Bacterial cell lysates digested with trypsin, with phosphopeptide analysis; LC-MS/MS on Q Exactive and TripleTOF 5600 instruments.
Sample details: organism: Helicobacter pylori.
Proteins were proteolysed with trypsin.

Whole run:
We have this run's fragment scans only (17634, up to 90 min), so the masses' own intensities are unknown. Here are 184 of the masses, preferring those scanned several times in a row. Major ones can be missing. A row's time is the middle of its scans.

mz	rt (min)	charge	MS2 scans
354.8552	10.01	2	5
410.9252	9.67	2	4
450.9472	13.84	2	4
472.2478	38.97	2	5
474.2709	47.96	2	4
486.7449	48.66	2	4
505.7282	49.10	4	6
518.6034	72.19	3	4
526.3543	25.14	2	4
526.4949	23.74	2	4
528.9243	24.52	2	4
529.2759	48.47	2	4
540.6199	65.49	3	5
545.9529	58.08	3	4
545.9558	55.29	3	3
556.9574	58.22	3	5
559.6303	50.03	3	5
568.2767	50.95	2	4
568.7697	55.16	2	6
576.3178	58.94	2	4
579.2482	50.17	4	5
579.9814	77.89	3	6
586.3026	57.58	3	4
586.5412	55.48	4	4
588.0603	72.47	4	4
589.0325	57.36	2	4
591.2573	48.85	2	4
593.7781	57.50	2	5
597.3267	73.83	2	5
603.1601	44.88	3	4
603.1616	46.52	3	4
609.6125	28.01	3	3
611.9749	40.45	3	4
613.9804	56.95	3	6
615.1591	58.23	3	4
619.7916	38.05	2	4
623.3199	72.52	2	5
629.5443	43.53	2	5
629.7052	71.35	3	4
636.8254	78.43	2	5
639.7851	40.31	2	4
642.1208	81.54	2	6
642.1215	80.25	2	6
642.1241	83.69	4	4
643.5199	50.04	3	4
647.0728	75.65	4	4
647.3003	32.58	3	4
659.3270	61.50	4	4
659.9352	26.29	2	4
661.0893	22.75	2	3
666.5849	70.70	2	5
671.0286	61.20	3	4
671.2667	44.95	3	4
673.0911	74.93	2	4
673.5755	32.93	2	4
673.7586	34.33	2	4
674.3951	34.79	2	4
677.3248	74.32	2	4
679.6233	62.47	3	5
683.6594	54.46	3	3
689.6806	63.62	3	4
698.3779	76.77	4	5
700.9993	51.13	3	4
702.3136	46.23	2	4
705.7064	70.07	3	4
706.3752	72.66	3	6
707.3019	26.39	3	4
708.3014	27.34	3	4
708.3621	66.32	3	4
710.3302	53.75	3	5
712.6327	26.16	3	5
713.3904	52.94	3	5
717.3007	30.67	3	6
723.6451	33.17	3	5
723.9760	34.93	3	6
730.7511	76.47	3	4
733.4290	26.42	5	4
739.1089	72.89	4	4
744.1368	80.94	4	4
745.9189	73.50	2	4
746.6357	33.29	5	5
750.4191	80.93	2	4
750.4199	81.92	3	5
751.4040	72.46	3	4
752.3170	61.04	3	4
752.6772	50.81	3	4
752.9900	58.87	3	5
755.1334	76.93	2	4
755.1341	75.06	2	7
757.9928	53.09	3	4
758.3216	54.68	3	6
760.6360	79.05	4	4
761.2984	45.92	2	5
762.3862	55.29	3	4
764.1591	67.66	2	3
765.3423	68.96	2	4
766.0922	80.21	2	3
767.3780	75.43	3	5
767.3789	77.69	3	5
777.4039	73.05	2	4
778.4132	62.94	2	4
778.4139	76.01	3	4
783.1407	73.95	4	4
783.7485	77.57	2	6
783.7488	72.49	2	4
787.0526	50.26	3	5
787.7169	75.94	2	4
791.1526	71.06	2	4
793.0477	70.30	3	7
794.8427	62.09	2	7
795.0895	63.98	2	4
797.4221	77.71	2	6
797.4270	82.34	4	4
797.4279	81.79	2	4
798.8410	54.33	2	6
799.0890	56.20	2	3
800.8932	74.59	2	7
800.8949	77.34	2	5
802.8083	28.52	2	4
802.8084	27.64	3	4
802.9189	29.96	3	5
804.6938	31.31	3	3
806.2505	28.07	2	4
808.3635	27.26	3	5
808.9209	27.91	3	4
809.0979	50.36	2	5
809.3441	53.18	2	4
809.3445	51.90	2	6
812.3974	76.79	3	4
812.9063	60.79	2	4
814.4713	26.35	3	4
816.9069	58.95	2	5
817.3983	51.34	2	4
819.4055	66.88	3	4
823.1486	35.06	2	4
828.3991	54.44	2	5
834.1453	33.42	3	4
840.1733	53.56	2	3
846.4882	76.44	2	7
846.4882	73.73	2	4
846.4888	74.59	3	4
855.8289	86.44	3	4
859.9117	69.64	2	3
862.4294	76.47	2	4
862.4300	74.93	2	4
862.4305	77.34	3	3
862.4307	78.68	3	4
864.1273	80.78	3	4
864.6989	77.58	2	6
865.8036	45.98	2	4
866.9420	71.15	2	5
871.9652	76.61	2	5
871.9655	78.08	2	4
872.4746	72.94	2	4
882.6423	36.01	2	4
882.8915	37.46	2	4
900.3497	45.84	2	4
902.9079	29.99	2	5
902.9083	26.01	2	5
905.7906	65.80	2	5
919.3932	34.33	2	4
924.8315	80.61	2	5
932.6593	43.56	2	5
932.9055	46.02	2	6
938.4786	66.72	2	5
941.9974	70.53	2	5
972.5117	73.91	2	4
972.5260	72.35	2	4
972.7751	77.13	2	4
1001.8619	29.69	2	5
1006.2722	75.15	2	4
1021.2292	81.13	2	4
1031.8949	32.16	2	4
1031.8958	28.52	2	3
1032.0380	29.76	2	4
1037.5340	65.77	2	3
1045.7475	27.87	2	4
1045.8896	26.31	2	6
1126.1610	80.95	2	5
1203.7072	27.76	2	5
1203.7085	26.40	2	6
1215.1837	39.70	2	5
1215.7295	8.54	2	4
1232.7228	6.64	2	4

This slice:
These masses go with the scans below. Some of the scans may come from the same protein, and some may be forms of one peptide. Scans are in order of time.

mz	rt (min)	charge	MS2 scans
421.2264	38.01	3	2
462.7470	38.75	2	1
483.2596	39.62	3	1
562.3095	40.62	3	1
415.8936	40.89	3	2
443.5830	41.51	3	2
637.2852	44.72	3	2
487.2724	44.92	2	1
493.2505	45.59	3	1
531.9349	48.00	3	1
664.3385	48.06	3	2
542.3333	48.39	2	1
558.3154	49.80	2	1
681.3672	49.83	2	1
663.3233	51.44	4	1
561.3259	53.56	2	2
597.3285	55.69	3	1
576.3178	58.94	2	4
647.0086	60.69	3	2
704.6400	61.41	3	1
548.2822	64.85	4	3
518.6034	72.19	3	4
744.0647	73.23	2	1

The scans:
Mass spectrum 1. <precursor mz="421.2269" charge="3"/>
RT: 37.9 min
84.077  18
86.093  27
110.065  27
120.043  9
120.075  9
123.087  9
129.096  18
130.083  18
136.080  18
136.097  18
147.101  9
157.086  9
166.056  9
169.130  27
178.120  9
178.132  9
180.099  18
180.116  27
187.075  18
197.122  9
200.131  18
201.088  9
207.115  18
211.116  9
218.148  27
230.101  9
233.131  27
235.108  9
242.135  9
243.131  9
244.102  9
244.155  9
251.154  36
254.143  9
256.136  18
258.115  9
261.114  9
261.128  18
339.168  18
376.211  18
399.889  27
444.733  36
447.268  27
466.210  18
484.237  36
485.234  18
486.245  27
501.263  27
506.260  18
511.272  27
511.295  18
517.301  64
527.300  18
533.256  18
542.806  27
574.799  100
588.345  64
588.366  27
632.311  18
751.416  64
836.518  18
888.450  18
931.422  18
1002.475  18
Candidate: LM[Oxidation]LHYAGELAK (99%)
Protein: Urease subunit alpha (ureA, P14916)
Identified fragments:
84.077  18 [?]
86.093  27 [?]
110.065  27 [?]
120.043  9 [?]
120.075  9 [?]
123.087  9 [?]
129.096  18 [?]
130.083  18 [?]
136.080  18 [?]
136.097  18 [?]
147.101  9 [?]
157.086  9 [?]
166.056  9 [?]
169.130  27 [?]
178.120  9 [?]
178.132  9 [?]
180.099  18 [?]
180.116  27 [?]
187.075  18 [?]
197.122  9 [?]
200.131  18 [?]
201.088  9 [?]
207.115  18 [?]
211.116  9 [?]
218.148  27 [y2]
230.101  9 [?]
233.131  27 [a2]
235.108  9 [?]
242.135  9 [?]
243.131  9 [?]
244.102  9 [?]
244.155  9 [?]
251.154  36 [?]
254.143  9 [?]
256.136  18 [b4++]
258.115  9 [?]
261.114  9 [?]
261.128  18 [b2]
339.168  18 [?]
376.211  18 [?]
399.889  27 [?]
444.733  36 [y8++]
447.268  27 [?]
466.210  18 [?]
484.237  36 [?]
485.234  18 [?]
486.245  27 [?]
501.263  27 [?]
506.260  18 [?]
511.272  27 [b4]
511.295  18 [?]
517.301  64 [y5]
527.300  18 [?]
533.256  18 [?]
542.806  27 [?]
574.799  100 [y10++]
588.345  64 [y6]
588.366  27 [?]
632.311  18 [?]
751.416  64 [?]
836.518  18 [?]
888.450  18 [y8]
931.422  18 [b8]
1002.475  18 [?]

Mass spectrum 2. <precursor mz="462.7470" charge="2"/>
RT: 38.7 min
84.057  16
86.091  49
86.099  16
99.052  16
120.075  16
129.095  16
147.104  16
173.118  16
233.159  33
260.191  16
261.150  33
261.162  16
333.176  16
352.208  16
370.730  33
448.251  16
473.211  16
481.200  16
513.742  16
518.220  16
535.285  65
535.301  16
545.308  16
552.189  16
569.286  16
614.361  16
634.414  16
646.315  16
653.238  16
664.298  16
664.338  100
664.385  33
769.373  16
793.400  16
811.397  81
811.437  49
Candidate: IFESGMIK (98%)
Protein: Protein disulfide-isomerase DsbK (dsbK, A0A7K1NYD7)
Identified fragments:
84.057  16 [?]
86.091  49 [?]
86.099  16 [L/I immonium]
99.052  16 [?]
120.075  16 [?]
129.095  16 [?]
147.104  16 [?]
173.118  16 [?]
233.159  33 [a2]
260.191  16 [y2]
261.150  33 [?]
261.162  16 [b2]
333.176  16 [?]
352.208  16 [?]
370.730  33 [?]
448.251  16 [y4]
473.211  16 [?]
481.200  16 [?]
513.742  16 [?]
518.220  16 [?]
535.285  65 [y5]
535.301  16 [?]
545.308  16 [?]
552.189  16 [?]
569.286  16 [?]
614.361  16 [?]
634.414  16 [?]
646.315  16 [y6-H2O]
653.238  16 [?]
664.298  16 [?]
664.338  100 [y6]
664.385  33 [?]
769.373  16 [?]
793.400  16 [y7-H2O]
811.397  81 [y7]
811.437  49 [?]

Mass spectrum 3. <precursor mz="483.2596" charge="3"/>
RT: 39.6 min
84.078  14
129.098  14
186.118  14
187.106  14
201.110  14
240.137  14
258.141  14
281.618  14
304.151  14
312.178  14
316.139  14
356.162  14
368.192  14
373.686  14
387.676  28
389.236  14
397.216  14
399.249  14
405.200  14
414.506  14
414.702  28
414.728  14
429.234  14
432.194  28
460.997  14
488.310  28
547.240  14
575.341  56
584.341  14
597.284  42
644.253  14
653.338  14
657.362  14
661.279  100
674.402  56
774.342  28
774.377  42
Candidate: RM[Oxidation]QDNLVSVIEK (99%)
Protein: Protein disulfide-isomerase DsbK (dsbK, A0A7K1NYD7)
Identified fragments:
84.078  14 [?]
129.098  14 [?]
186.118  14 [y3-H2O++]
187.106  14 [internal VS]
201.110  14 [?]
240.137  14 [?]
258.141  14 [y2-H2O]
281.618  14 [?]
304.151  14 [?]
312.178  14 [?]
316.139  14 [?]
356.162  14 [?]
368.192  14 [?]
373.686  14 [?]
387.676  28 [b6++]
389.236  14 [y3]
397.216  14 [?]
399.249  14 [?]
405.200  14 [?]
414.506  14 [?]
414.702  28 [?]
414.728  14 [?]
429.234  14 [internal SVIE]
432.194  28 [b3]
460.997  14 [?]
488.310  28 [y4]
547.240  14 [b4]
575.341  56 [y5]
584.341  14 [?]
597.284  42 [?]
644.253  14 [b5-NH3]
653.338  14 [?]
657.362  14 [?]
661.279  100 [b5]
674.402  56 [y6]
774.342  28 [b6]
774.377  42 [?]

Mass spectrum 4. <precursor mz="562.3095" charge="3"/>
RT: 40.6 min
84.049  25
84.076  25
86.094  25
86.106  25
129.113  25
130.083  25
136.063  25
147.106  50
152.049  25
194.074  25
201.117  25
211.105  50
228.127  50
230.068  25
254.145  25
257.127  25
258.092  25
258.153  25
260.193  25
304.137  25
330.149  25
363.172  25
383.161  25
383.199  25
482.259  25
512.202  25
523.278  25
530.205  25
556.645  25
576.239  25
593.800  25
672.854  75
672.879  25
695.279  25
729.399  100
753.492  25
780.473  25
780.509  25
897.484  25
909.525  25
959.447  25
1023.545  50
Candidate: VQLSAYNEGNHIVIK (90%)
Protein: Sensor histidine kinase CheAY (cheAY, O25153)
Identified fragments:
84.049  25 [?]
84.076  25 [?]
86.094  25 [L/I immonium]
86.106  25 [?]
129.113  25 [?]
130.083  25 [?]
136.063  25 [?]
147.106  50 [?]
152.049  25 [?]
194.074  25 [?]
201.117  25 [?]
211.105  50 [b2-NH3]
228.127  50 [?]
230.068  25 [?]
254.145  25 [?]
257.127  25 [?]
258.092  25 [?]
258.153  25 [?]
260.193  25 [y2]
304.137  25 [?]
330.149  25 [?]
363.172  25 [?]
383.161  25 [?]
383.199  25 [?]
482.259  25 [b5-NH3]
512.202  25 [?]
523.278  25 [?]
530.205  25 [?]
556.645  25 [?]
576.239  25 [?]
593.800  25 [?]
672.854  75 [y12++]
672.879  25 [?]
695.279  25 [?]
729.399  100 [y13++]
753.492  25 [?]
780.473  25 [y7]
780.509  25 [?]
897.484  25 [?]
909.525  25 [y8]
959.447  25 [?]
1023.545  50 [y9]

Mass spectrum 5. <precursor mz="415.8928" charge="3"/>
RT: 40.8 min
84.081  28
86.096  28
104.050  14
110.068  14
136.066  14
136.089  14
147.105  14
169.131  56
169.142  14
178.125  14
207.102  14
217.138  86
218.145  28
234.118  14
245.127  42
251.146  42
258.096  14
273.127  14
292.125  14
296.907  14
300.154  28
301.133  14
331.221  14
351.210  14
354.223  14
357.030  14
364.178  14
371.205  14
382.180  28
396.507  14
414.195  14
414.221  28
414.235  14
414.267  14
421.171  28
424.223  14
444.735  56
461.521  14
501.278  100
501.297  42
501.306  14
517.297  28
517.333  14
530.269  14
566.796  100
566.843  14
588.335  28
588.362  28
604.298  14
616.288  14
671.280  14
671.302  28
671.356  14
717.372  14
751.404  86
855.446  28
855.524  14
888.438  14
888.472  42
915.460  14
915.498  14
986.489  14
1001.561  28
Against scan 1, the neutral mass is about 16.00 Da lighter. The peaks in common include scan 1's y5, y6 and y8++. Moved by the same mass, divided by the ion's charge: that scan's b2 to 245.13, y10++ to 566.80.
Candidate: LMLHYAGELAK (98%)
Protein: Urease subunit alpha (ureA, P14916)
Identified fragments:
84.081  28 [K-NH3 immonium]
86.096  28 [L/I immonium]
104.050  14 [M immonium]
110.068  14 [?]
136.066  14 [?]
136.089  14 [?]
147.105  14 [?]
169.131  56 [?]
169.142  14 [?]
178.125  14 [?]
207.102  14 [?]
217.138  86 [a2]
218.145  28 [?]
234.118  14 [?]
245.127  42 [b2]
251.146  42 [?]
258.096  14 [?]
273.127  14 [?]
292.125  14 [?]
296.907  14 [?]
300.154  28 [?]
301.133  14 [internal HY]
331.221  14 [?]
351.210  14 [?]
354.223  14 [?]
357.030  14 [?]
364.178  14 [?]
371.205  14 [?]
382.180  28 [?]
396.507  14 [?]
414.195  14 [?]
414.221  28 [?]
414.235  14 [?]
414.267  14 [?]
421.171  28 [?]
424.223  14 [?]
444.735  56 [y8++]
461.521  14 [?]
501.278  100 [y9++]
501.297  42 [?]
501.306  14 [?]
517.297  28 [y5]
517.333  14 [?]
530.269  14 [?]
566.796  100 [y10++]
566.843  14 [?]
588.335  28 [y6]
588.362  28 [?]
604.298  14 [?]
616.288  14 [?]
671.280  14 [?]
671.302  28 [?]
671.356  14 [?]
717.372  14 [?]
751.404  86 [y7]
855.446  28 [?]
855.524  14 [?]
888.438  14 [?]
888.472  42 [y8]
915.460  14 [b8]
915.498  14 [?]
986.489  14 [?]
1001.561  28 [y9]

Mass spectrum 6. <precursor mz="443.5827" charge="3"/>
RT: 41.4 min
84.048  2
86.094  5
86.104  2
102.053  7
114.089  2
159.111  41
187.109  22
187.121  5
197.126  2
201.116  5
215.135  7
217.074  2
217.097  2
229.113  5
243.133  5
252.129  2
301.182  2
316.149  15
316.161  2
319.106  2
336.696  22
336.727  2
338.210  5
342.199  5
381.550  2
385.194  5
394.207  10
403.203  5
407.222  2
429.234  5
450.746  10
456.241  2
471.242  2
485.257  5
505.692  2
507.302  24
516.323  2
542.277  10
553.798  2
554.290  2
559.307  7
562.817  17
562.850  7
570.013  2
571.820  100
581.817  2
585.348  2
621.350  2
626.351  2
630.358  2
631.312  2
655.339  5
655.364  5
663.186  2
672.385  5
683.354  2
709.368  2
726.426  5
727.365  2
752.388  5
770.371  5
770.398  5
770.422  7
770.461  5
Candidate: SVELIDIGGNRR (99%)
Protein: Urease subunit alpha (ureA, P14916)
Identified fragments:
84.048  2 [?]
86.094  5 [L/I immonium]
86.104  2 [?]
102.053  7 [?]
114.089  2 [?]
159.111  41 [a2]
187.109  22 [b2]
187.121  5 [?]
197.126  2 [?]
201.116  5 [?]
215.135  7 [?]
217.074  2 [?]
217.097  2 [?]
229.113  5 [?]
243.133  5 [y4-NH3++]
252.129  2 [?]
301.182  2 [?]
316.149  15 [b3]
316.161  2 [?]
319.106  2 [?]
336.696  22 [y6++]
336.727  2 [?]
338.210  5 [?]
342.199  5 [internal VEL]
381.550  2 [?]
385.194  5 [internal GGNR]
394.207  10 [y7++]
403.203  5 [?]
407.222  2 [?]
429.234  5 [b4]
450.746  10 [y8++]
456.241  2 [?]
471.242  2 [internal ELID]
485.257  5 [y4-NH3]
505.692  2 [?]
507.302  24 [y9++]
516.323  2 [?]
542.277  10 [y5-NH3]
553.798  2 [?]
554.290  2 [?]
559.307  7 [y5]
562.817  17 [y10-H2O++]
562.850  7 [?]
570.013  2 [?]
571.820  100 [y10++]
581.817  2 [?]
585.348  2 [?]
621.350  2 [y11++]
626.351  2 [?]
630.358  2 [?]
631.312  2 [?]
655.339  5 [?]
655.364  5 [y6-NH3]
663.186  2 [?]
672.385  5 [y6]
683.354  2 [?]
709.368  2 [?]
726.426  5 [?]
727.365  2 [?]
752.388  5 [?]
770.371  5 [?]
770.398  5 [y7-NH3]
770.422  7 [b7]
770.461  5 [?]

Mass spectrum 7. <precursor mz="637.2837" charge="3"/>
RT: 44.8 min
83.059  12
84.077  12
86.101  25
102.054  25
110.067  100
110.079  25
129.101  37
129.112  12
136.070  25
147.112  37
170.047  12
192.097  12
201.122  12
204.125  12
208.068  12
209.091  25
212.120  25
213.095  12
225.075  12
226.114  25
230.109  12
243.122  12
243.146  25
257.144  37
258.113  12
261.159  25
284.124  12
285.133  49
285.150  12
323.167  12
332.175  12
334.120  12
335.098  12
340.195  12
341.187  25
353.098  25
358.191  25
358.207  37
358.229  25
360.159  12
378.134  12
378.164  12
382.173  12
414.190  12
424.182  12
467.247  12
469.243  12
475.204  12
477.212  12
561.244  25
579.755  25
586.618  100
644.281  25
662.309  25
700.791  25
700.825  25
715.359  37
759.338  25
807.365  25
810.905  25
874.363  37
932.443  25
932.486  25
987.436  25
Candidate: no peptide assigned

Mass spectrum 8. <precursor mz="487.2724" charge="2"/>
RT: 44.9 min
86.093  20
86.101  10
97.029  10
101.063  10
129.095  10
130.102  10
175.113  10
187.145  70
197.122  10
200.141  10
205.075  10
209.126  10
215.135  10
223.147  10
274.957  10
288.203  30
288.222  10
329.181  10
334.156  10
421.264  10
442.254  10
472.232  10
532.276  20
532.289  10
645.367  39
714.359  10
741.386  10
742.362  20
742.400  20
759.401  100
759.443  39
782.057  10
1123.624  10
Candidate: TINLEDLR (98%)
Protein: Outer membrane protein (HK440_04060, A0AAE7AR21)
Identified fragments:
86.093  20 [?]
86.101  10 [?]
97.029  10 [?]
101.063  10 [?]
129.095  10 [?]
130.102  10 [?]
175.113  10 [?]
187.145  70 [a2]
197.122  10 [?]
200.141  10 [?]
205.075  10 [?]
209.126  10 [?]
215.135  10 [b2]
223.147  10 [?]
274.957  10 [?]
288.203  30 [y2]
288.222  10 [?]
329.181  10 [b3]
334.156  10 [?]
421.264  10 [?]
442.254  10 [?]
472.232  10 [?]
532.276  20 [y4]
532.289  10 [?]
645.367  39 [y5]
714.359  10 [?]
741.386  10 [y6-H2O]
742.362  20 [y6-NH3]
742.400  20 [?]
759.401  100 [y6]
759.443  39 [?]
782.057  10 [?]
1123.624  10 [?]

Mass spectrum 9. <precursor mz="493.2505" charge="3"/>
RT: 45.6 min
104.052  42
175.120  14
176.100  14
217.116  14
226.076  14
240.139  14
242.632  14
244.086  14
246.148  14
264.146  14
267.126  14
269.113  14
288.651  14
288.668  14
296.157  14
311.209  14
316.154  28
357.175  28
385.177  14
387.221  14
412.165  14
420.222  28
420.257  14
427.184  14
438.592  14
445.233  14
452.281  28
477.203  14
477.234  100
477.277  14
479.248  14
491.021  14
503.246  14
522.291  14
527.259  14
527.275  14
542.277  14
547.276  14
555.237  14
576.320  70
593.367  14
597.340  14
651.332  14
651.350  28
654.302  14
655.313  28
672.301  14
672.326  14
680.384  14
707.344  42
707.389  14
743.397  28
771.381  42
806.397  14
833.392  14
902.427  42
Candidate: NEISEVVMVGGSTR (99%)
Protein: Chaperone protein DnaK (dnaK, Q9ZMW4)
Identified fragments:
104.052  42 [M immonium]
175.120  14 [y1]
176.100  14 [?]
217.116  14 [?]
226.076  14 [?]
240.139  14 [?]
242.632  14 [?]
244.086  14 [?]
246.148  14 [?]
264.146  14 [?]
267.126  14 [?]
269.113  14 [?]
288.651  14 [?]
288.668  14 [?]
296.157  14 [?]
311.209  14 [?]
316.154  28 [?]
357.175  28 [b3]
385.177  14 [?]
387.221  14 [?]
412.165  14 [?]
420.222  28 [y4]
420.257  14 [?]
427.184  14 [b4-NH3]
438.592  14 [?]
445.233  14 [?]
452.281  28 [?]
477.203  14 [?]
477.234  100 [y5]
477.277  14 [?]
479.248  14 [?]
491.021  14 [?]
503.246  14 [?]
522.291  14 [?]
527.259  14 [?]
527.275  14 [?]
542.277  14 [?]
547.276  14 [?]
555.237  14 [b5-H2O]
576.320  70 [y6]
593.367  14 [?]
597.340  14 [?]
651.332  14 [?]
651.350  28 [?]
654.302  14 [b6-H2O]
655.313  28 [?]
672.301  14 [?]
672.326  14 [b6]
680.384  14 [?]
707.344  42 [y7]
707.389  14 [?]
743.397  28 [a7]
771.381  42 [b7]
806.397  14 [?]
833.392  14 [?]
902.427  42 [b8]

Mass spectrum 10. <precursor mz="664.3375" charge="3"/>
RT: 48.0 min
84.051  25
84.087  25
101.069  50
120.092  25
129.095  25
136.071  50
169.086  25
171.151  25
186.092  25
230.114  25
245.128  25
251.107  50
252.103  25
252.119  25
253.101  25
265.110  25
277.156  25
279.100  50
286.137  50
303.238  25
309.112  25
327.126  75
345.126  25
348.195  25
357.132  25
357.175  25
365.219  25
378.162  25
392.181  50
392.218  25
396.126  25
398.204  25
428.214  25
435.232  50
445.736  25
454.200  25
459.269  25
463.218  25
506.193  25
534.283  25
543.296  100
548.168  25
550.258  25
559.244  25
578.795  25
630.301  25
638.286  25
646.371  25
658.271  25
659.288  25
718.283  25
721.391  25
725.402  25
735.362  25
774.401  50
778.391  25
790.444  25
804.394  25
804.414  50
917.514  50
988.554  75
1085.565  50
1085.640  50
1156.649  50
Candidate: ESQVDYLAPAIGTSHGAFK (90%)
Protein: Fructose-bisphosphate aldolase (fba, P56109)
Identified fragments:
84.051  25 [?]
84.087  25 [?]
101.069  50 [?]
120.092  25 [?]
129.095  25 [?]
136.071  50 [?]
169.086  25 [?]
171.151  25 [?]
186.092  25 [?]
230.114  25 [?]
245.128  25 [?]
251.107  50 [?]
252.103  25 [?]
252.119  25 [?]
253.101  25 [?]
265.110  25 [?]
277.156  25 [y2-NH3]
279.100  50 [?]
286.137  50 [?]
303.238  25 [?]
309.112  25 [?]
327.126  75 [b3-H2O]
345.126  25 [?]
348.195  25 [y3-NH3]
357.132  25 [?]
357.175  25 [?]
365.219  25 [y3]
378.162  25 [?]
392.181  50 [internal DYL]
392.218  25 [?]
396.126  25 [?]
398.204  25 [?]
428.214  25 [?]
435.232  50 [?]
445.736  25 [?]
454.200  25 [?]
459.269  25 [?]
463.218  25 [internal DYLA]
506.193  25 [?]
534.283  25 [y11-H2O++]
543.296  100 [y11++]
548.168  25 [?]
550.258  25 [?]
559.244  25 [b5]
578.795  25 [?]
630.301  25 [?]
638.286  25 [?]
646.371  25 [?]
658.271  25 [?]
659.288  25 [?]
718.283  25 [?]
721.391  25 [?]
725.402  25 [?]
735.362  25 [?]
774.401  50 [y15++]
778.391  25 [?]
790.444  25 [?]
804.394  25 [y8]
804.414  50 [?]
917.514  50 [?]
988.554  75 [?]
1085.565  50 [y11]
1085.640  50 [?]
1156.649  50 [?]

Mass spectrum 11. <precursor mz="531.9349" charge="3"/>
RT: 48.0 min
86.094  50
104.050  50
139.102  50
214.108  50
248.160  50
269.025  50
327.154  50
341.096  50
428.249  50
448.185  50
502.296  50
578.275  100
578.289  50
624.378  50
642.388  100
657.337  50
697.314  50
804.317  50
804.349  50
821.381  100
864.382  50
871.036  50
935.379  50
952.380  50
Candidate: VNITTLMNESENTK (90%)
Protein: Sensor histidine kinase CheAY (cheAY, O25153)
Identified fragments:
86.094  50 [L/I immonium]
104.050  50 [?]
139.102  50 [?]
214.108  50 [?]
248.160  50 [y2]
269.025  50 [?]
327.154  50 [?]
341.096  50 [?]
428.249  50 [b4]
448.185  50 [?]
502.296  50 [?]
578.275  100 [y5]
578.289  50 [?]
624.378  50 [b6-H2O]
642.388  100 [b6]
657.337  50 [?]
697.314  50 [?]
804.317  50 [?]
804.349  50 [y7-NH3]
821.381  100 [?]
864.382  50 [?]
871.036  50 [?]
935.379  50 [y8-NH3]
952.380  50 [?]

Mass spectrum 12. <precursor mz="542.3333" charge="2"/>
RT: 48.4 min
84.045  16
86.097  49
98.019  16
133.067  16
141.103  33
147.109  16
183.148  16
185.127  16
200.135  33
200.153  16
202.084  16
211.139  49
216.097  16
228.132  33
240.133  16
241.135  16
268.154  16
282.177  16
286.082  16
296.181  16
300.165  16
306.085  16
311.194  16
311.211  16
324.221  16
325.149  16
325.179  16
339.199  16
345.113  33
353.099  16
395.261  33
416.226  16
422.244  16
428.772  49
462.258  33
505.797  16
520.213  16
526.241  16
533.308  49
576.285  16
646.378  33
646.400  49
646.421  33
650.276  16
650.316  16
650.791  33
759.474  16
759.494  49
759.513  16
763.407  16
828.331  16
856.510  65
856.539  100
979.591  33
Candidate: NLPLIAVTSR (99%)
Protein: Sensor histidine kinase CheAY (cheAY, O25153)
Identified fragments:
84.045  16 [?]
86.097  49 [L/I immonium]
98.019  16 [?]
133.067  16 [?]
141.103  33 [?]
147.109  16 [?]
183.148  16 [?]
185.127  16 [?]
200.135  33 [?]
200.153  16 [?]
202.084  16 [?]
211.139  49 [?]
216.097  16 [?]
228.132  33 [b2]
240.133  16 [?]
241.135  16 [?]
268.154  16 [?]
282.177  16 [?]
286.082  16 [?]
296.181  16 [?]
300.165  16 [?]
306.085  16 [?]
311.194  16 [?]
311.211  16 [?]
324.221  16 [?]
325.149  16 [?]
325.179  16 [?]
339.199  16 [?]
345.113  33 [?]
353.099  16 [?]
395.261  33 [?]
416.226  16 [?]
422.244  16 [?]
428.772  49 [y8++]
462.258  33 [y4]
505.797  16 [?]
520.213  16 [?]
526.241  16 [?]
533.308  49 [y5]
576.285  16 [?]
646.378  33 [y6]
646.400  49 [?]
646.421  33 [?]
650.276  16 [?]
650.316  16 [?]
650.791  33 [?]
759.474  16 [y7]
759.494  49 [?]
759.513  16 [?]
763.407  16 [?]
828.331  16 [?]
856.510  65 [?]
856.539  100 [y8]
979.591  33 [?]

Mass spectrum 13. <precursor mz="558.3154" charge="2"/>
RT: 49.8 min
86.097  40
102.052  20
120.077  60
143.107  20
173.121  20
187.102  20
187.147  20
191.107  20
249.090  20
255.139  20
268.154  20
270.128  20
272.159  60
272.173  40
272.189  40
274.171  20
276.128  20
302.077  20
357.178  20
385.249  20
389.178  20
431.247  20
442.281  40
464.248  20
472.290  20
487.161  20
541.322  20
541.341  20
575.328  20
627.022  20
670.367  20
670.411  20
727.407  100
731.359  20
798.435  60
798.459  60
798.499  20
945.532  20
Candidate: GLFAGEVGIPR (99%)
Protein: Peptidoglycan deacetylase (pgdA, O25080)
Identified fragments:
86.097  40 [L/I immonium]
102.052  20 [?]
120.077  60 [?]
143.107  20 [?]
173.121  20 [?]
187.102  20 [?]
187.147  20 [?]
191.107  20 [?]
249.090  20 [?]
255.139  20 [y2-NH3]
268.154  20 [?]
270.128  20 [?]
272.159  60 [?]
272.173  40 [y2]
272.189  40 [?]
274.171  20 [?]
276.128  20 [?]
302.077  20 [?]
357.178  20 [internal AGEV]
385.249  20 [y3]
389.178  20 [?]
431.247  20 [?]
442.281  40 [y4]
464.248  20 [y9-H2O++]
472.290  20 [?]
487.161  20 [?]
541.322  20 [?]
541.341  20 [y5]
575.328  20 [?]
627.022  20 [?]
670.367  20 [?]
670.411  20 [?]
727.407  100 [y7]
731.359  20 [b8]
798.435  60 [y8]
798.459  60 [?]
798.499  20 [?]
945.532  20 [y9]

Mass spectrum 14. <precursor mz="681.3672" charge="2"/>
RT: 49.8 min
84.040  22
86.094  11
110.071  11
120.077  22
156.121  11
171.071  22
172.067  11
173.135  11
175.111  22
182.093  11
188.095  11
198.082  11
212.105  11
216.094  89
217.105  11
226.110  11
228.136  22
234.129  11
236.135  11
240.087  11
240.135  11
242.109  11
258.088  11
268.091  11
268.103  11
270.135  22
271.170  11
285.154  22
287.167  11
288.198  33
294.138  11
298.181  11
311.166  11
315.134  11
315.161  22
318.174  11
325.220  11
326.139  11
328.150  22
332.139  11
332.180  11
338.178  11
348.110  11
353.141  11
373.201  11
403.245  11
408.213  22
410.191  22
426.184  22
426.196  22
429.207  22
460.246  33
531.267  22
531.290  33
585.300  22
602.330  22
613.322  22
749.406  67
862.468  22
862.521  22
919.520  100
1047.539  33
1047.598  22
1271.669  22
Candidate: TNVQGLFAAGDIR (99%)
Protein: Thioredoxin reductase (trxB, P56431)
Identified fragments:
84.040  22 [?]
86.094  11 [L/I immonium]
110.071  11 [?]
120.077  22 [F immonium]
156.121  11 [?]
171.071  22 [?]
172.067  11 [?]
173.135  11 [?]
175.111  22 [?]
182.093  11 [?]
188.095  11 [?]
198.082  11 [b2-H2O]
212.105  11 [?]
216.094  89 [b2]
217.105  11 [?]
226.110  11 [?]
228.136  22 [?]
234.129  11 [?]
236.135  11 [?]
240.087  11 [?]
240.135  11 [?]
242.109  11 [?]
258.088  11 [?]
268.091  11 [?]
268.103  11 [?]
270.135  22 [?]
271.170  11 [y2-NH3]
285.154  22 [internal VQG]
287.167  11 [a3]
288.198  33 [y2]
294.138  11 [?]
298.181  11 [?]
311.166  11 [?]
315.134  11 [?]
315.161  22 [b3]
318.174  11 [internal GLF]
325.220  11 [?]
326.139  11 [?]
328.150  22 [?]
332.139  11 [?]
332.180  11 [?]
338.178  11 [?]
348.110  11 [?]
353.141  11 [?]
373.201  11 [?]
403.245  11 [?]
408.213  22 [?]
410.191  22 [?]
426.184  22 [?]
426.196  22 [b4-NH3]
429.207  22 [?]
460.246  33 [y4]
531.267  22 [?]
531.290  33 [y5]
585.300  22 [y6-NH3]
602.330  22 [y6]
613.322  22 [b6]
749.406  67 [?]
862.468  22 [y8]
862.521  22 [?]
919.520  100 [?]
1047.539  33 [y10]
1047.598  22 [?]
1271.669  22 [?]

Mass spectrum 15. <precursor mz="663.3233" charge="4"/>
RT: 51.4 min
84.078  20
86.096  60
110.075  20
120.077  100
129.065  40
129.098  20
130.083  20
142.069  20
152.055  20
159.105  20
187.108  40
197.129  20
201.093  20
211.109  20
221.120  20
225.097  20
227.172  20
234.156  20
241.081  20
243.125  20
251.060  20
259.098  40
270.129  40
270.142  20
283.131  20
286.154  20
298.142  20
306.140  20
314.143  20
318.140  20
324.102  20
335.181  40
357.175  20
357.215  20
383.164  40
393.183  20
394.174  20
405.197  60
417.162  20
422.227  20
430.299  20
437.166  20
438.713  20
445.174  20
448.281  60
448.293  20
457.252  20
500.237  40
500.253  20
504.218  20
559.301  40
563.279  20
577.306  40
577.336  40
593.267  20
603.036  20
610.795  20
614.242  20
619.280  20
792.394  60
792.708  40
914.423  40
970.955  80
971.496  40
Candidate: AGFTSVM[Oxidation]IDASHHAFEENLELTSK (60%)
Protein: Fructose-bisphosphate aldolase (fba, P56109), if the peptide is right
Identified fragments:
84.078  20 [?]
86.096  60 [L/I immonium]
110.075  20 [?]
120.077  100 [?]
129.065  40 [b2]
129.098  20 [?]
130.083  20 [y1-NH3]
142.069  20 [?]
152.055  20 [?]
159.105  20 [?]
187.108  40 [?]
197.129  20 [?]
201.093  20 [?]
211.109  20 [?]
221.120  20 [?]
225.097  20 [?]
227.172  20 [?]
234.156  20 [?]
241.081  20 [?]
243.125  20 [?]
251.060  20 [?]
259.098  40 [?]
270.129  40 [?]
270.142  20 [?]
283.131  20 [?]
286.154  20 [?]
298.142  20 [?]
306.140  20 [?]
314.143  20 [?]
318.140  20 [?]
324.102  20 [?]
335.181  40 [?]
357.175  20 [?]
357.215  20 [?]
383.164  40 [?]
393.183  20 [?]
394.174  20 [?]
405.197  60 [?]
417.162  20 [?]
422.227  20 [?]
430.299  20 [?]
437.166  20 [?]
438.713  20 [?]
445.174  20 [?]
448.281  60 [?]
448.293  20 [?]
457.252  20 [?]
500.237  40 [?]
500.253  20 [?]
504.218  20 [?]
559.301  40 [y5-H2O]
563.279  20 [b6]
577.306  40 [?]
577.336  40 [?]
593.267  20 [?]
603.036  20 [?]
610.795  20 [?]
614.242  20 [?]
619.280  20 [?]
792.394  60 [?]
792.708  40 [?]
914.423  40 [y16++]
970.955  80 [y17++]
971.496  40 [?]

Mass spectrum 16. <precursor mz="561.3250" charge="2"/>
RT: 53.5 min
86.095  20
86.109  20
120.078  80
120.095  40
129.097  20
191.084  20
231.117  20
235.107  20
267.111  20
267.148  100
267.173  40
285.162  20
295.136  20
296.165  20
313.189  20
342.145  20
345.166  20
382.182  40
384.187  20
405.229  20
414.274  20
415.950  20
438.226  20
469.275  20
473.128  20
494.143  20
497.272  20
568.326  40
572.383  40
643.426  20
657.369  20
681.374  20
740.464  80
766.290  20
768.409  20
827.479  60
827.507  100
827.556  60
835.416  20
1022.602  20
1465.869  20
Candidate: FFSPAQLALK (90%)
Protein: Fructose-bisphosphate aldolase (fba, P56109)
Identified fragments:
86.095  20 [L/I immonium]
86.109  20 [?]
120.078  80 [?]
120.095  40 [?]
129.097  20 [?]
191.084  20 [?]
231.117  20 [?]
235.107  20 [?]
267.111  20 [?]
267.148  100 [a2]
267.173  40 [?]
285.162  20 [?]
295.136  20 [?]
296.165  20 [?]
313.189  20 [internal AQL]
342.145  20 [?]
345.166  20 [?]
382.182  40 [b3]
384.187  20 [?]
405.229  20 [?]
414.274  20 [?]
415.950  20 [?]
438.226  20 [?]
469.275  20 [?]
473.128  20 [?]
494.143  20 [?]
497.272  20 [?]
568.326  40 [?]
572.383  40 [y5]
643.426  20 [y6]
657.369  20 [?]
681.374  20 [?]
740.464  80 [y7]
766.290  20 [?]
768.409  20 [?]
827.479  60 [?]
827.507  100 [y8]
827.556  60 [?]
835.416  20 [?]
1022.602  20 [?]
1465.869  20 [?]

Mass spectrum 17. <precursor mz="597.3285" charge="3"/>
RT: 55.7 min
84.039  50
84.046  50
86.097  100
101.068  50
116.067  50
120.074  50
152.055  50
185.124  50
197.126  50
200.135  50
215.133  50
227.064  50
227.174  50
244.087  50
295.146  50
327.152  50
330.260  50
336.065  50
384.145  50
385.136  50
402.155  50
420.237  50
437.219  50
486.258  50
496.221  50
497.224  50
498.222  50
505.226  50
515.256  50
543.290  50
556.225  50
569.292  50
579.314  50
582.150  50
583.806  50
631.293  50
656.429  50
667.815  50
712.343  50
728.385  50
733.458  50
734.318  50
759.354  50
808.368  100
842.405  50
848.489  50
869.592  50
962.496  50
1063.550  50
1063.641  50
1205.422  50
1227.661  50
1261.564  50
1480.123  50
Candidate: QSADIVITNDSLSSLVK (90%)
Protein: Cadmium, zinc and cobalt-transporting ATPase (cadA, A0AAE7DV23)
Identified fragments:
84.039  50 [?]
84.046  50 [Q-NH3 immonium]
86.097  100 [L/I immonium]
101.068  50 [?]
116.067  50 [?]
120.074  50 [?]
152.055  50 [?]
185.124  50 [?]
197.126  50 [?]
200.135  50 [?]
215.133  50 [?]
227.064  50 [?]
227.174  50 [?]
244.087  50 [?]
295.146  50 [?]
327.152  50 [?]
330.260  50 [?]
336.065  50 [?]
384.145  50 [b4-H2O]
385.136  50 [b4-NH3]
402.155  50 [b4]
420.237  50 [?]
437.219  50 [?]
486.258  50 [?]
496.221  50 [?]
497.224  50 [?]
498.222  50 [b5-NH3]
505.226  50 [?]
515.256  50 [b5]
543.290  50 [?]
556.225  50 [?]
569.292  50 [?]
579.314  50 [?]
582.150  50 [?]
583.806  50 [?]
631.293  50 [?]
656.429  50 [?]
667.815  50 [?]
712.343  50 [?]
728.385  50 [?]
733.458  50 [y7]
734.318  50 [?]
759.354  50 [?]
808.368  100 [?]
842.405  50 [?]
848.489  50 [y8]
869.592  50 [?]
962.496  50 [y9]
1063.550  50 [y10]
1063.641  50 [?]
1205.422  50 [?]
1227.661  50 [?]
1261.564  50 [?]
1480.123  50 [?]

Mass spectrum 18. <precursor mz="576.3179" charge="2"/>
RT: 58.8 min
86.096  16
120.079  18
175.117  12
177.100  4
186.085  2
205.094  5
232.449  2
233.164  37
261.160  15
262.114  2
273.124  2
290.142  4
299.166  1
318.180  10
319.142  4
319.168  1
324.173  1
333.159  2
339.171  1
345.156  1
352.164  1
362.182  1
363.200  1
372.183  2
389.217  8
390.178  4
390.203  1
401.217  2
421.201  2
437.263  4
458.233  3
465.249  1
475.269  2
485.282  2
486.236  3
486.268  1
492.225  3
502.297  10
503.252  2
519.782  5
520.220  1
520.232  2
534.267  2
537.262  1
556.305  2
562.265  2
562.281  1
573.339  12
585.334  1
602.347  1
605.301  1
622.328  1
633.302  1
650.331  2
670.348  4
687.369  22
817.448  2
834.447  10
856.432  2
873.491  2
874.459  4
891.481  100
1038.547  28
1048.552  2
Candidate: IFGFNALVDR (99%)
Protein: Urease subunit alpha (ureA, P14916)
Identified fragments:
86.096  16 [L/I immonium]
120.079  18 [F immonium]
175.117  12 [y1]
177.100  4 [?]
186.085  2 [?]
205.094  5 [?]
232.449  2 [?]
233.164  37 [a2]
261.160  15 [b2]
262.114  2 [?]
273.124  2 [y2-NH3]
290.142  4 [y2]
299.166  1 [?]
318.180  10 [b3]
319.142  4 [internal GFN]
319.168  1 [?]
324.173  1 [?]
333.159  2 [?]
339.171  1 [?]
345.156  1 [?]
352.164  1 [internal FGF]
362.182  1 [?]
363.200  1 [?]
372.183  2 [y3-NH3]
389.217  8 [y3]
390.178  4 [internal GFNA]
390.203  1 [?]
401.217  2 [?]
421.201  2 [?]
437.263  4 [?]
458.233  3 [?]
465.249  1 [b4]
475.269  2 [?]
485.282  2 [?]
486.236  3 [?]
486.268  1 [?]
492.225  3 [?]
502.297  10 [y4]
503.252  2 [?]
519.782  5 [y9++]
520.220  1 [?]
520.232  2 [?]
534.267  2 [?]
537.262  1 [?]
556.305  2 [y5-NH3]
562.265  2 [b5-NH3]
562.281  1 [?]
573.339  12 [y5]
585.334  1 [?]
602.347  1 [?]
605.301  1 [?]
622.328  1 [?]
633.302  1 [b6-NH3]
650.331  2 [b6]
670.348  4 [y6-NH3]
687.369  22 [y6]
817.448  2 [?]
834.447  10 [y7]
856.432  2 [?]
873.491  2 [?]
874.459  4 [y8-NH3]
891.481  100 [y8]
1038.547  28 [y9]
1048.552  2 [?]

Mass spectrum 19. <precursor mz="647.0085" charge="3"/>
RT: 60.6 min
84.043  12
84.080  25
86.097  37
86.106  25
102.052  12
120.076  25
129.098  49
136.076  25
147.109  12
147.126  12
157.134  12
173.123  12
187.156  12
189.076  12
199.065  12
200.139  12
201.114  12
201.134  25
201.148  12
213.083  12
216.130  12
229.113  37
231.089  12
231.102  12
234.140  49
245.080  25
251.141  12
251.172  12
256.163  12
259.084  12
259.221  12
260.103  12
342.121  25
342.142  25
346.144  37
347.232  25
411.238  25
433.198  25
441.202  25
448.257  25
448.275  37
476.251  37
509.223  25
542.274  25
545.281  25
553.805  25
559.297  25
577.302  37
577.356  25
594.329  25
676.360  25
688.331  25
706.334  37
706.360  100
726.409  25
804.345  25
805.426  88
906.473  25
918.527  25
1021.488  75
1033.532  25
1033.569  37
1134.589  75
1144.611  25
Candidate: AKFESLTEDLVEETISK (99%)
Protein: Chaperone protein DnaK (dnaK, Q9ZMW4)
Identified fragments:
84.043  12 [E-H2O immonium]
84.080  25 [K-NH3 immonium]
86.097  37 [L/I immonium]
86.106  25 [?]
102.052  12 [?]
120.076  25 [?]
129.098  49 [?]
136.076  25 [?]
147.109  12 [?]
147.126  12 [?]
157.134  12 [?]
173.123  12 [?]
187.156  12 [?]
189.076  12 [?]
199.065  12 [?]
200.139  12 [b2]
201.114  12 [?]
201.134  25 [?]
201.148  12 [?]
213.083  12 [?]
216.130  12 [y4-NH3++]
229.113  37 [?]
231.089  12 [?]
231.102  12 [?]
234.140  49 [y2]
245.080  25 [?]
251.141  12 [?]
251.172  12 [?]
256.163  12 [?]
259.084  12 [?]
259.221  12 [?]
260.103  12 [?]
342.121  25 [?]
342.142  25 [?]
346.144  37 [?]
347.232  25 [y3]
411.238  25 [?]
433.198  25 [?]
441.202  25 [?]
448.257  25 [a4]
448.275  37 [y4]
476.251  37 [b4]
509.223  25 [?]
542.274  25 [?]
545.281  25 [b5-H2O]
553.805  25 [?]
559.297  25 [?]
577.302  37 [?]
577.356  25 [?]
594.329  25 [?]
676.360  25 [b6]
688.331  25 [?]
706.334  37 [?]
706.360  100 [y6]
726.409  25 [?]
804.345  25 [?]
805.426  88 [y7]
906.473  25 [b8]
918.527  25 [y8]
1021.488  75 [b9]
1033.532  25 [y9]
1033.569  37 [?]
1134.589  75 [b10]
1144.611  25 [?]

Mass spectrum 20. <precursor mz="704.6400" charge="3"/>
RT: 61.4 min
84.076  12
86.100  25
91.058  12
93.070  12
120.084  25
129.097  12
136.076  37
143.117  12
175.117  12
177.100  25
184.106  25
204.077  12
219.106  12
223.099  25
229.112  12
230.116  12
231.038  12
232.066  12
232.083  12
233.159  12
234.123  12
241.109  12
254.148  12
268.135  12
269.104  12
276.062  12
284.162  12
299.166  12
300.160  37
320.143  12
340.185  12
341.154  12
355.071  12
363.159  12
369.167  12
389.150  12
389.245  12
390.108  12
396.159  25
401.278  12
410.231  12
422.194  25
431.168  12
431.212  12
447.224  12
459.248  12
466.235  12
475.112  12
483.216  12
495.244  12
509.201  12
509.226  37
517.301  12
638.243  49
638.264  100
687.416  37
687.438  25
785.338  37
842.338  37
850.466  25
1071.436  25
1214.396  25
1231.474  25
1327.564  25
Candidate: ALDLFSYAC[Carbamidomethyl]DNGFESSC[Carbamidomethyl]R (90%)
Protein: Beta-lactamase (HG562_03760, A0AAE7P6S6)
Identified fragments:
84.076  12 [?]
86.100  25 [L/I immonium]
91.058  12 [?]
93.070  12 [?]
120.084  25 [F immonium]
129.097  12 [?]
136.076  37 [Y immonium]
143.117  12 [?]
175.117  12 [y1]
177.100  25 [?]
184.106  25 [?]
204.077  12 [?]
219.106  12 [?]
223.099  25 [?]
229.112  12 [?]
230.116  12 [?]
231.038  12 [?]
232.066  12 [?]
232.083  12 [?]
233.159  12 [?]
234.123  12 [?]
241.109  12 [?]
254.148  12 [?]
268.135  12 [?]
269.104  12 [?]
276.062  12 [?]
284.162  12 [?]
299.166  12 [?]
300.160  37 [b3]
320.143  12 [?]
340.185  12 [?]
341.154  12 [?]
355.071  12 [?]
363.159  12 [?]
369.167  12 [?]
389.150  12 [?]
389.245  12 [?]
390.108  12 [?]
396.159  25 [?]
401.278  12 [?]
410.231  12 [?]
422.194  25 [y3]
431.168  12 [?]
431.212  12 [?]
447.224  12 [?]
459.248  12 [?]
466.235  12 [?]
475.112  12 [?]
483.216  12 [?]
495.244  12 [?]
509.201  12 [?]
509.226  37 [y4]
517.301  12 [?]
638.243  49 [?]
638.264  100 [y5]
687.416  37 [?]
687.438  25 [?]
785.338  37 [y6]
842.338  37 [y7]
850.466  25 [?]
1071.436  25 [y9]
1214.396  25 [y10-NH3]
1231.474  25 [y10]
1327.564  25 [b12]

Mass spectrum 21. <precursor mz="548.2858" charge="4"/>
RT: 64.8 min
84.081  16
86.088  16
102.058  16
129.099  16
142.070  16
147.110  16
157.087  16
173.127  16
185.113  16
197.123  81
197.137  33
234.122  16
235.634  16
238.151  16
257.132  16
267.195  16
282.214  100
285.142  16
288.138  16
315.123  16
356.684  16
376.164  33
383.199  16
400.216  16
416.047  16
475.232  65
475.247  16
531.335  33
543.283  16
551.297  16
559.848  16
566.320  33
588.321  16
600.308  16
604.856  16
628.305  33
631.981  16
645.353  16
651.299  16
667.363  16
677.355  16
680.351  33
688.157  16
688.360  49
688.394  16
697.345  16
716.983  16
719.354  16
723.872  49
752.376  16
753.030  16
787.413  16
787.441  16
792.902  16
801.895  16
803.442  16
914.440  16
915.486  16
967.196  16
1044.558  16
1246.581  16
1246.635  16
Candidate: [Carbamidomethyl]-GFNVIGVSIDSEQVHFAWK (75%)
Protein: Alkyl hydroperoxide reductase C (ahpC, P21762), if the peptide is right
Identified fragments:
84.081  16 [K-NH3 immonium]
86.088  16 [?]
102.058  16 [?]
129.099  16 [?]
142.070  16 [?]
147.110  16 [y1]
157.087  16 [?]
173.127  16 [?]
185.113  16 [?]
197.123  81 [?]
197.137  33 [?]
234.122  16 [a2]
235.634  16 [?]
238.151  16 [?]
257.132  16 [?]
267.195  16 [?]
282.214  100 [?]
285.142  16 [?]
288.138  16 [?]
315.123  16 [?]
356.684  16 [?]
376.164  33 [b3]
383.199  16 [?]
400.216  16 [?]
416.047  16 [?]
475.232  65 [b4]
475.247  16 [?]
531.335  33 [?]
543.283  16 [?]
551.297  16 [y4]
559.848  16 [?]
566.320  33 [?]
588.321  16 [b5]
600.308  16 [?]
604.856  16 [?]
628.305  33 [b6-NH3]
631.981  16 [?]
645.353  16 [?]
651.299  16 [?]
667.363  16 [?]
677.355  16 [?]
680.351  33 [y11++]
688.157  16 [?]
688.360  49 [y5]
688.394  16 [?]
697.345  16 [?]
716.983  16 [?]
719.354  16 [?]
723.872  49 [?]
752.376  16 [?]
753.030  16 [?]
787.413  16 [y6]
787.441  16 [?]
792.902  16 [y14-H2O++]
801.895  16 [y14++]
803.442  16 [?]
914.440  16 [?]
915.486  16 [y7]
967.196  16 [?]
1044.558  16 [?]
1246.581  16 [y10]
1246.635  16 [?]

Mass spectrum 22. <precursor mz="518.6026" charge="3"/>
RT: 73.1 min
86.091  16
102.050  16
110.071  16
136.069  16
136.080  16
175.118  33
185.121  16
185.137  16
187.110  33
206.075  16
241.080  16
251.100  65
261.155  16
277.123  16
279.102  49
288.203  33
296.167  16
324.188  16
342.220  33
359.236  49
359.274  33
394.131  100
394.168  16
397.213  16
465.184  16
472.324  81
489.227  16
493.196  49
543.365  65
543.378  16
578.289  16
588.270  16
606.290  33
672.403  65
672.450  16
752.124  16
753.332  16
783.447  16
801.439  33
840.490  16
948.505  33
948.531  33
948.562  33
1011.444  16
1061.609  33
Candidate: DYDVLFEEAIALR (99%)
Protein: Alkyl hydroperoxide reductase C (ahpC, P21762)
Identified fragments:
86.091  16 [?]
102.050  16 [?]
110.071  16 [?]
136.069  16 [?]
136.080  16 [?]
175.118  33 [y1]
185.121  16 [?]
185.137  16 [?]
187.110  33 [?]
206.075  16 [?]
241.080  16 [?]
251.100  65 [a2]
261.155  16 [?]
277.123  16 [?]
279.102  49 [b2]
288.203  33 [y2]
296.167  16 [?]
324.188  16 [?]
342.220  33 [y3-NH3]
359.236  49 [y3]
359.274  33 [?]
394.131  100 [b3]
394.168  16 [?]
397.213  16 [?]
465.184  16 [?]
472.324  81 [y4]
489.227  16 [?]
493.196  49 [b4]
543.365  65 [y5]
543.378  16 [?]
578.289  16 [?]
588.270  16 [b5-H2O]
606.290  33 [?]
672.403  65 [y6]
672.450  16 [?]
752.124  16 [?]
753.332  16 [b6]
783.447  16 [y7-H2O]
801.439  33 [y7]
840.490  16 [?]
948.505  33 [y8]
948.531  33 [?]
948.562  33 [?]
1011.444  16 [b8]
1061.609  33 [y9]

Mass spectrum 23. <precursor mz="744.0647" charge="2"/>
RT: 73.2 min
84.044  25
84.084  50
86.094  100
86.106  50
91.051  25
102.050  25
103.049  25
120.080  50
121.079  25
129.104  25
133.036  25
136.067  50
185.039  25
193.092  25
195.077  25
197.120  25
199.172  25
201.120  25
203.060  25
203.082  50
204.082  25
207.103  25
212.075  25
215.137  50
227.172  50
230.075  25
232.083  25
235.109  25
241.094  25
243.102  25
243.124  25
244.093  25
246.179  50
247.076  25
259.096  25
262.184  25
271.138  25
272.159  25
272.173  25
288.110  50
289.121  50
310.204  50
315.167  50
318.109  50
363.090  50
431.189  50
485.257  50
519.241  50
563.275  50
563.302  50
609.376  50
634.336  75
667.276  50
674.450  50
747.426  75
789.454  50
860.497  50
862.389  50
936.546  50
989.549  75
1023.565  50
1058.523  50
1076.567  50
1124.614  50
Candidate: no reliable match

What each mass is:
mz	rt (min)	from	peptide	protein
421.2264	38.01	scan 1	LM[Oxidation]LHYAGELAK	ureA
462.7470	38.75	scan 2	IFESGMIK	dsbK
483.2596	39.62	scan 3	RM[Oxidation]QDNLVSVIEK	dsbK
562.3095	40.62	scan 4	VQLSAYNEGNHIVIK	cheAY
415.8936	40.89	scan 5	LMLHYAGELAK	ureA
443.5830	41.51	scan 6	SVELIDIGGNRR	ureA
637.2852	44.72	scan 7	unlabelled	-
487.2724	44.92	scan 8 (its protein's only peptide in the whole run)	TINLEDLR	Outer membrane protein (A0AAE7AR21) (rests on one peptide)
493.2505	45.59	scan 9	NEISEVVMVGGSTR	dnaK
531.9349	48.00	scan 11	VNITTLMNESENTK	cheAY
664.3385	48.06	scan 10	ESQVDYLAPAIGTSHGAFK	fba
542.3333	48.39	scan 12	NLPLIAVTSR	cheAY
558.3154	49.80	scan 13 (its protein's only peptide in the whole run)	GLFAGEVGIPR	pgdA (rests on one peptide)
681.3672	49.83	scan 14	TNVQGLFAAGDIR	trxB
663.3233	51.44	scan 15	AGFTSVM[Oxidation]IDASHHAFEENLELTSK (uncertain)	fba, if the peptide is right
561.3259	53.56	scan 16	FFSPAQLALK	fba
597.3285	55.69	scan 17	QSADIVITNDSLSSLVK	cadA
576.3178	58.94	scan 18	IFGFNALVDR	ureA
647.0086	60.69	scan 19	AKFESLTEDLVEETISK	dnaK
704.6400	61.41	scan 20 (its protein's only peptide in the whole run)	ALDLFSYAC[Carbamidomethyl]DNGFESSC[Carbamidomethyl]R	Beta-lactamase (A0AAE7P6S6) (rests on one peptide)
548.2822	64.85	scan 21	[Carbamidomethyl]-GFNVIGVSIDSEQVHFAWK (uncertain)	ahpC, if the peptide is right
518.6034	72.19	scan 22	DYDVLFEEAIALR	ahpC
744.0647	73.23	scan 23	unlabelled	-

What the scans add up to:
- Scans 1, 5, 6 and 18: 3 peptides of Urease subunit alpha (ureA, P14916). These scans cover residues 11-21 and 183-204 of its 238 residues.
- Scans 2 and 3: 2 peptides of Protein disulfide-isomerase DsbK (dsbK, A0A7K1NYD7). These scans cover residues 30-41 and 248-255 of its 265 residues.
- Scans 4, 11 and 12: 3 peptides of Sensor histidine kinase CheAY (cheAY, O25153). These scans cover residues 408-422, 656-669 and 752-761 of its 803 residues.
- Scans 9 and 19: 2 peptides of Chaperone protein DnaK (dnaK, Q9ZMW4). These scans cover residues 297-313 and 326-339 of its 620 residues.
- Scans 10 and 16: 2 peptides of Fructose-bisphosphate aldolase (fba, P56109). These scans cover residues 166-184 and 282-291 of its 307 residues. Scan 15 may belong here too.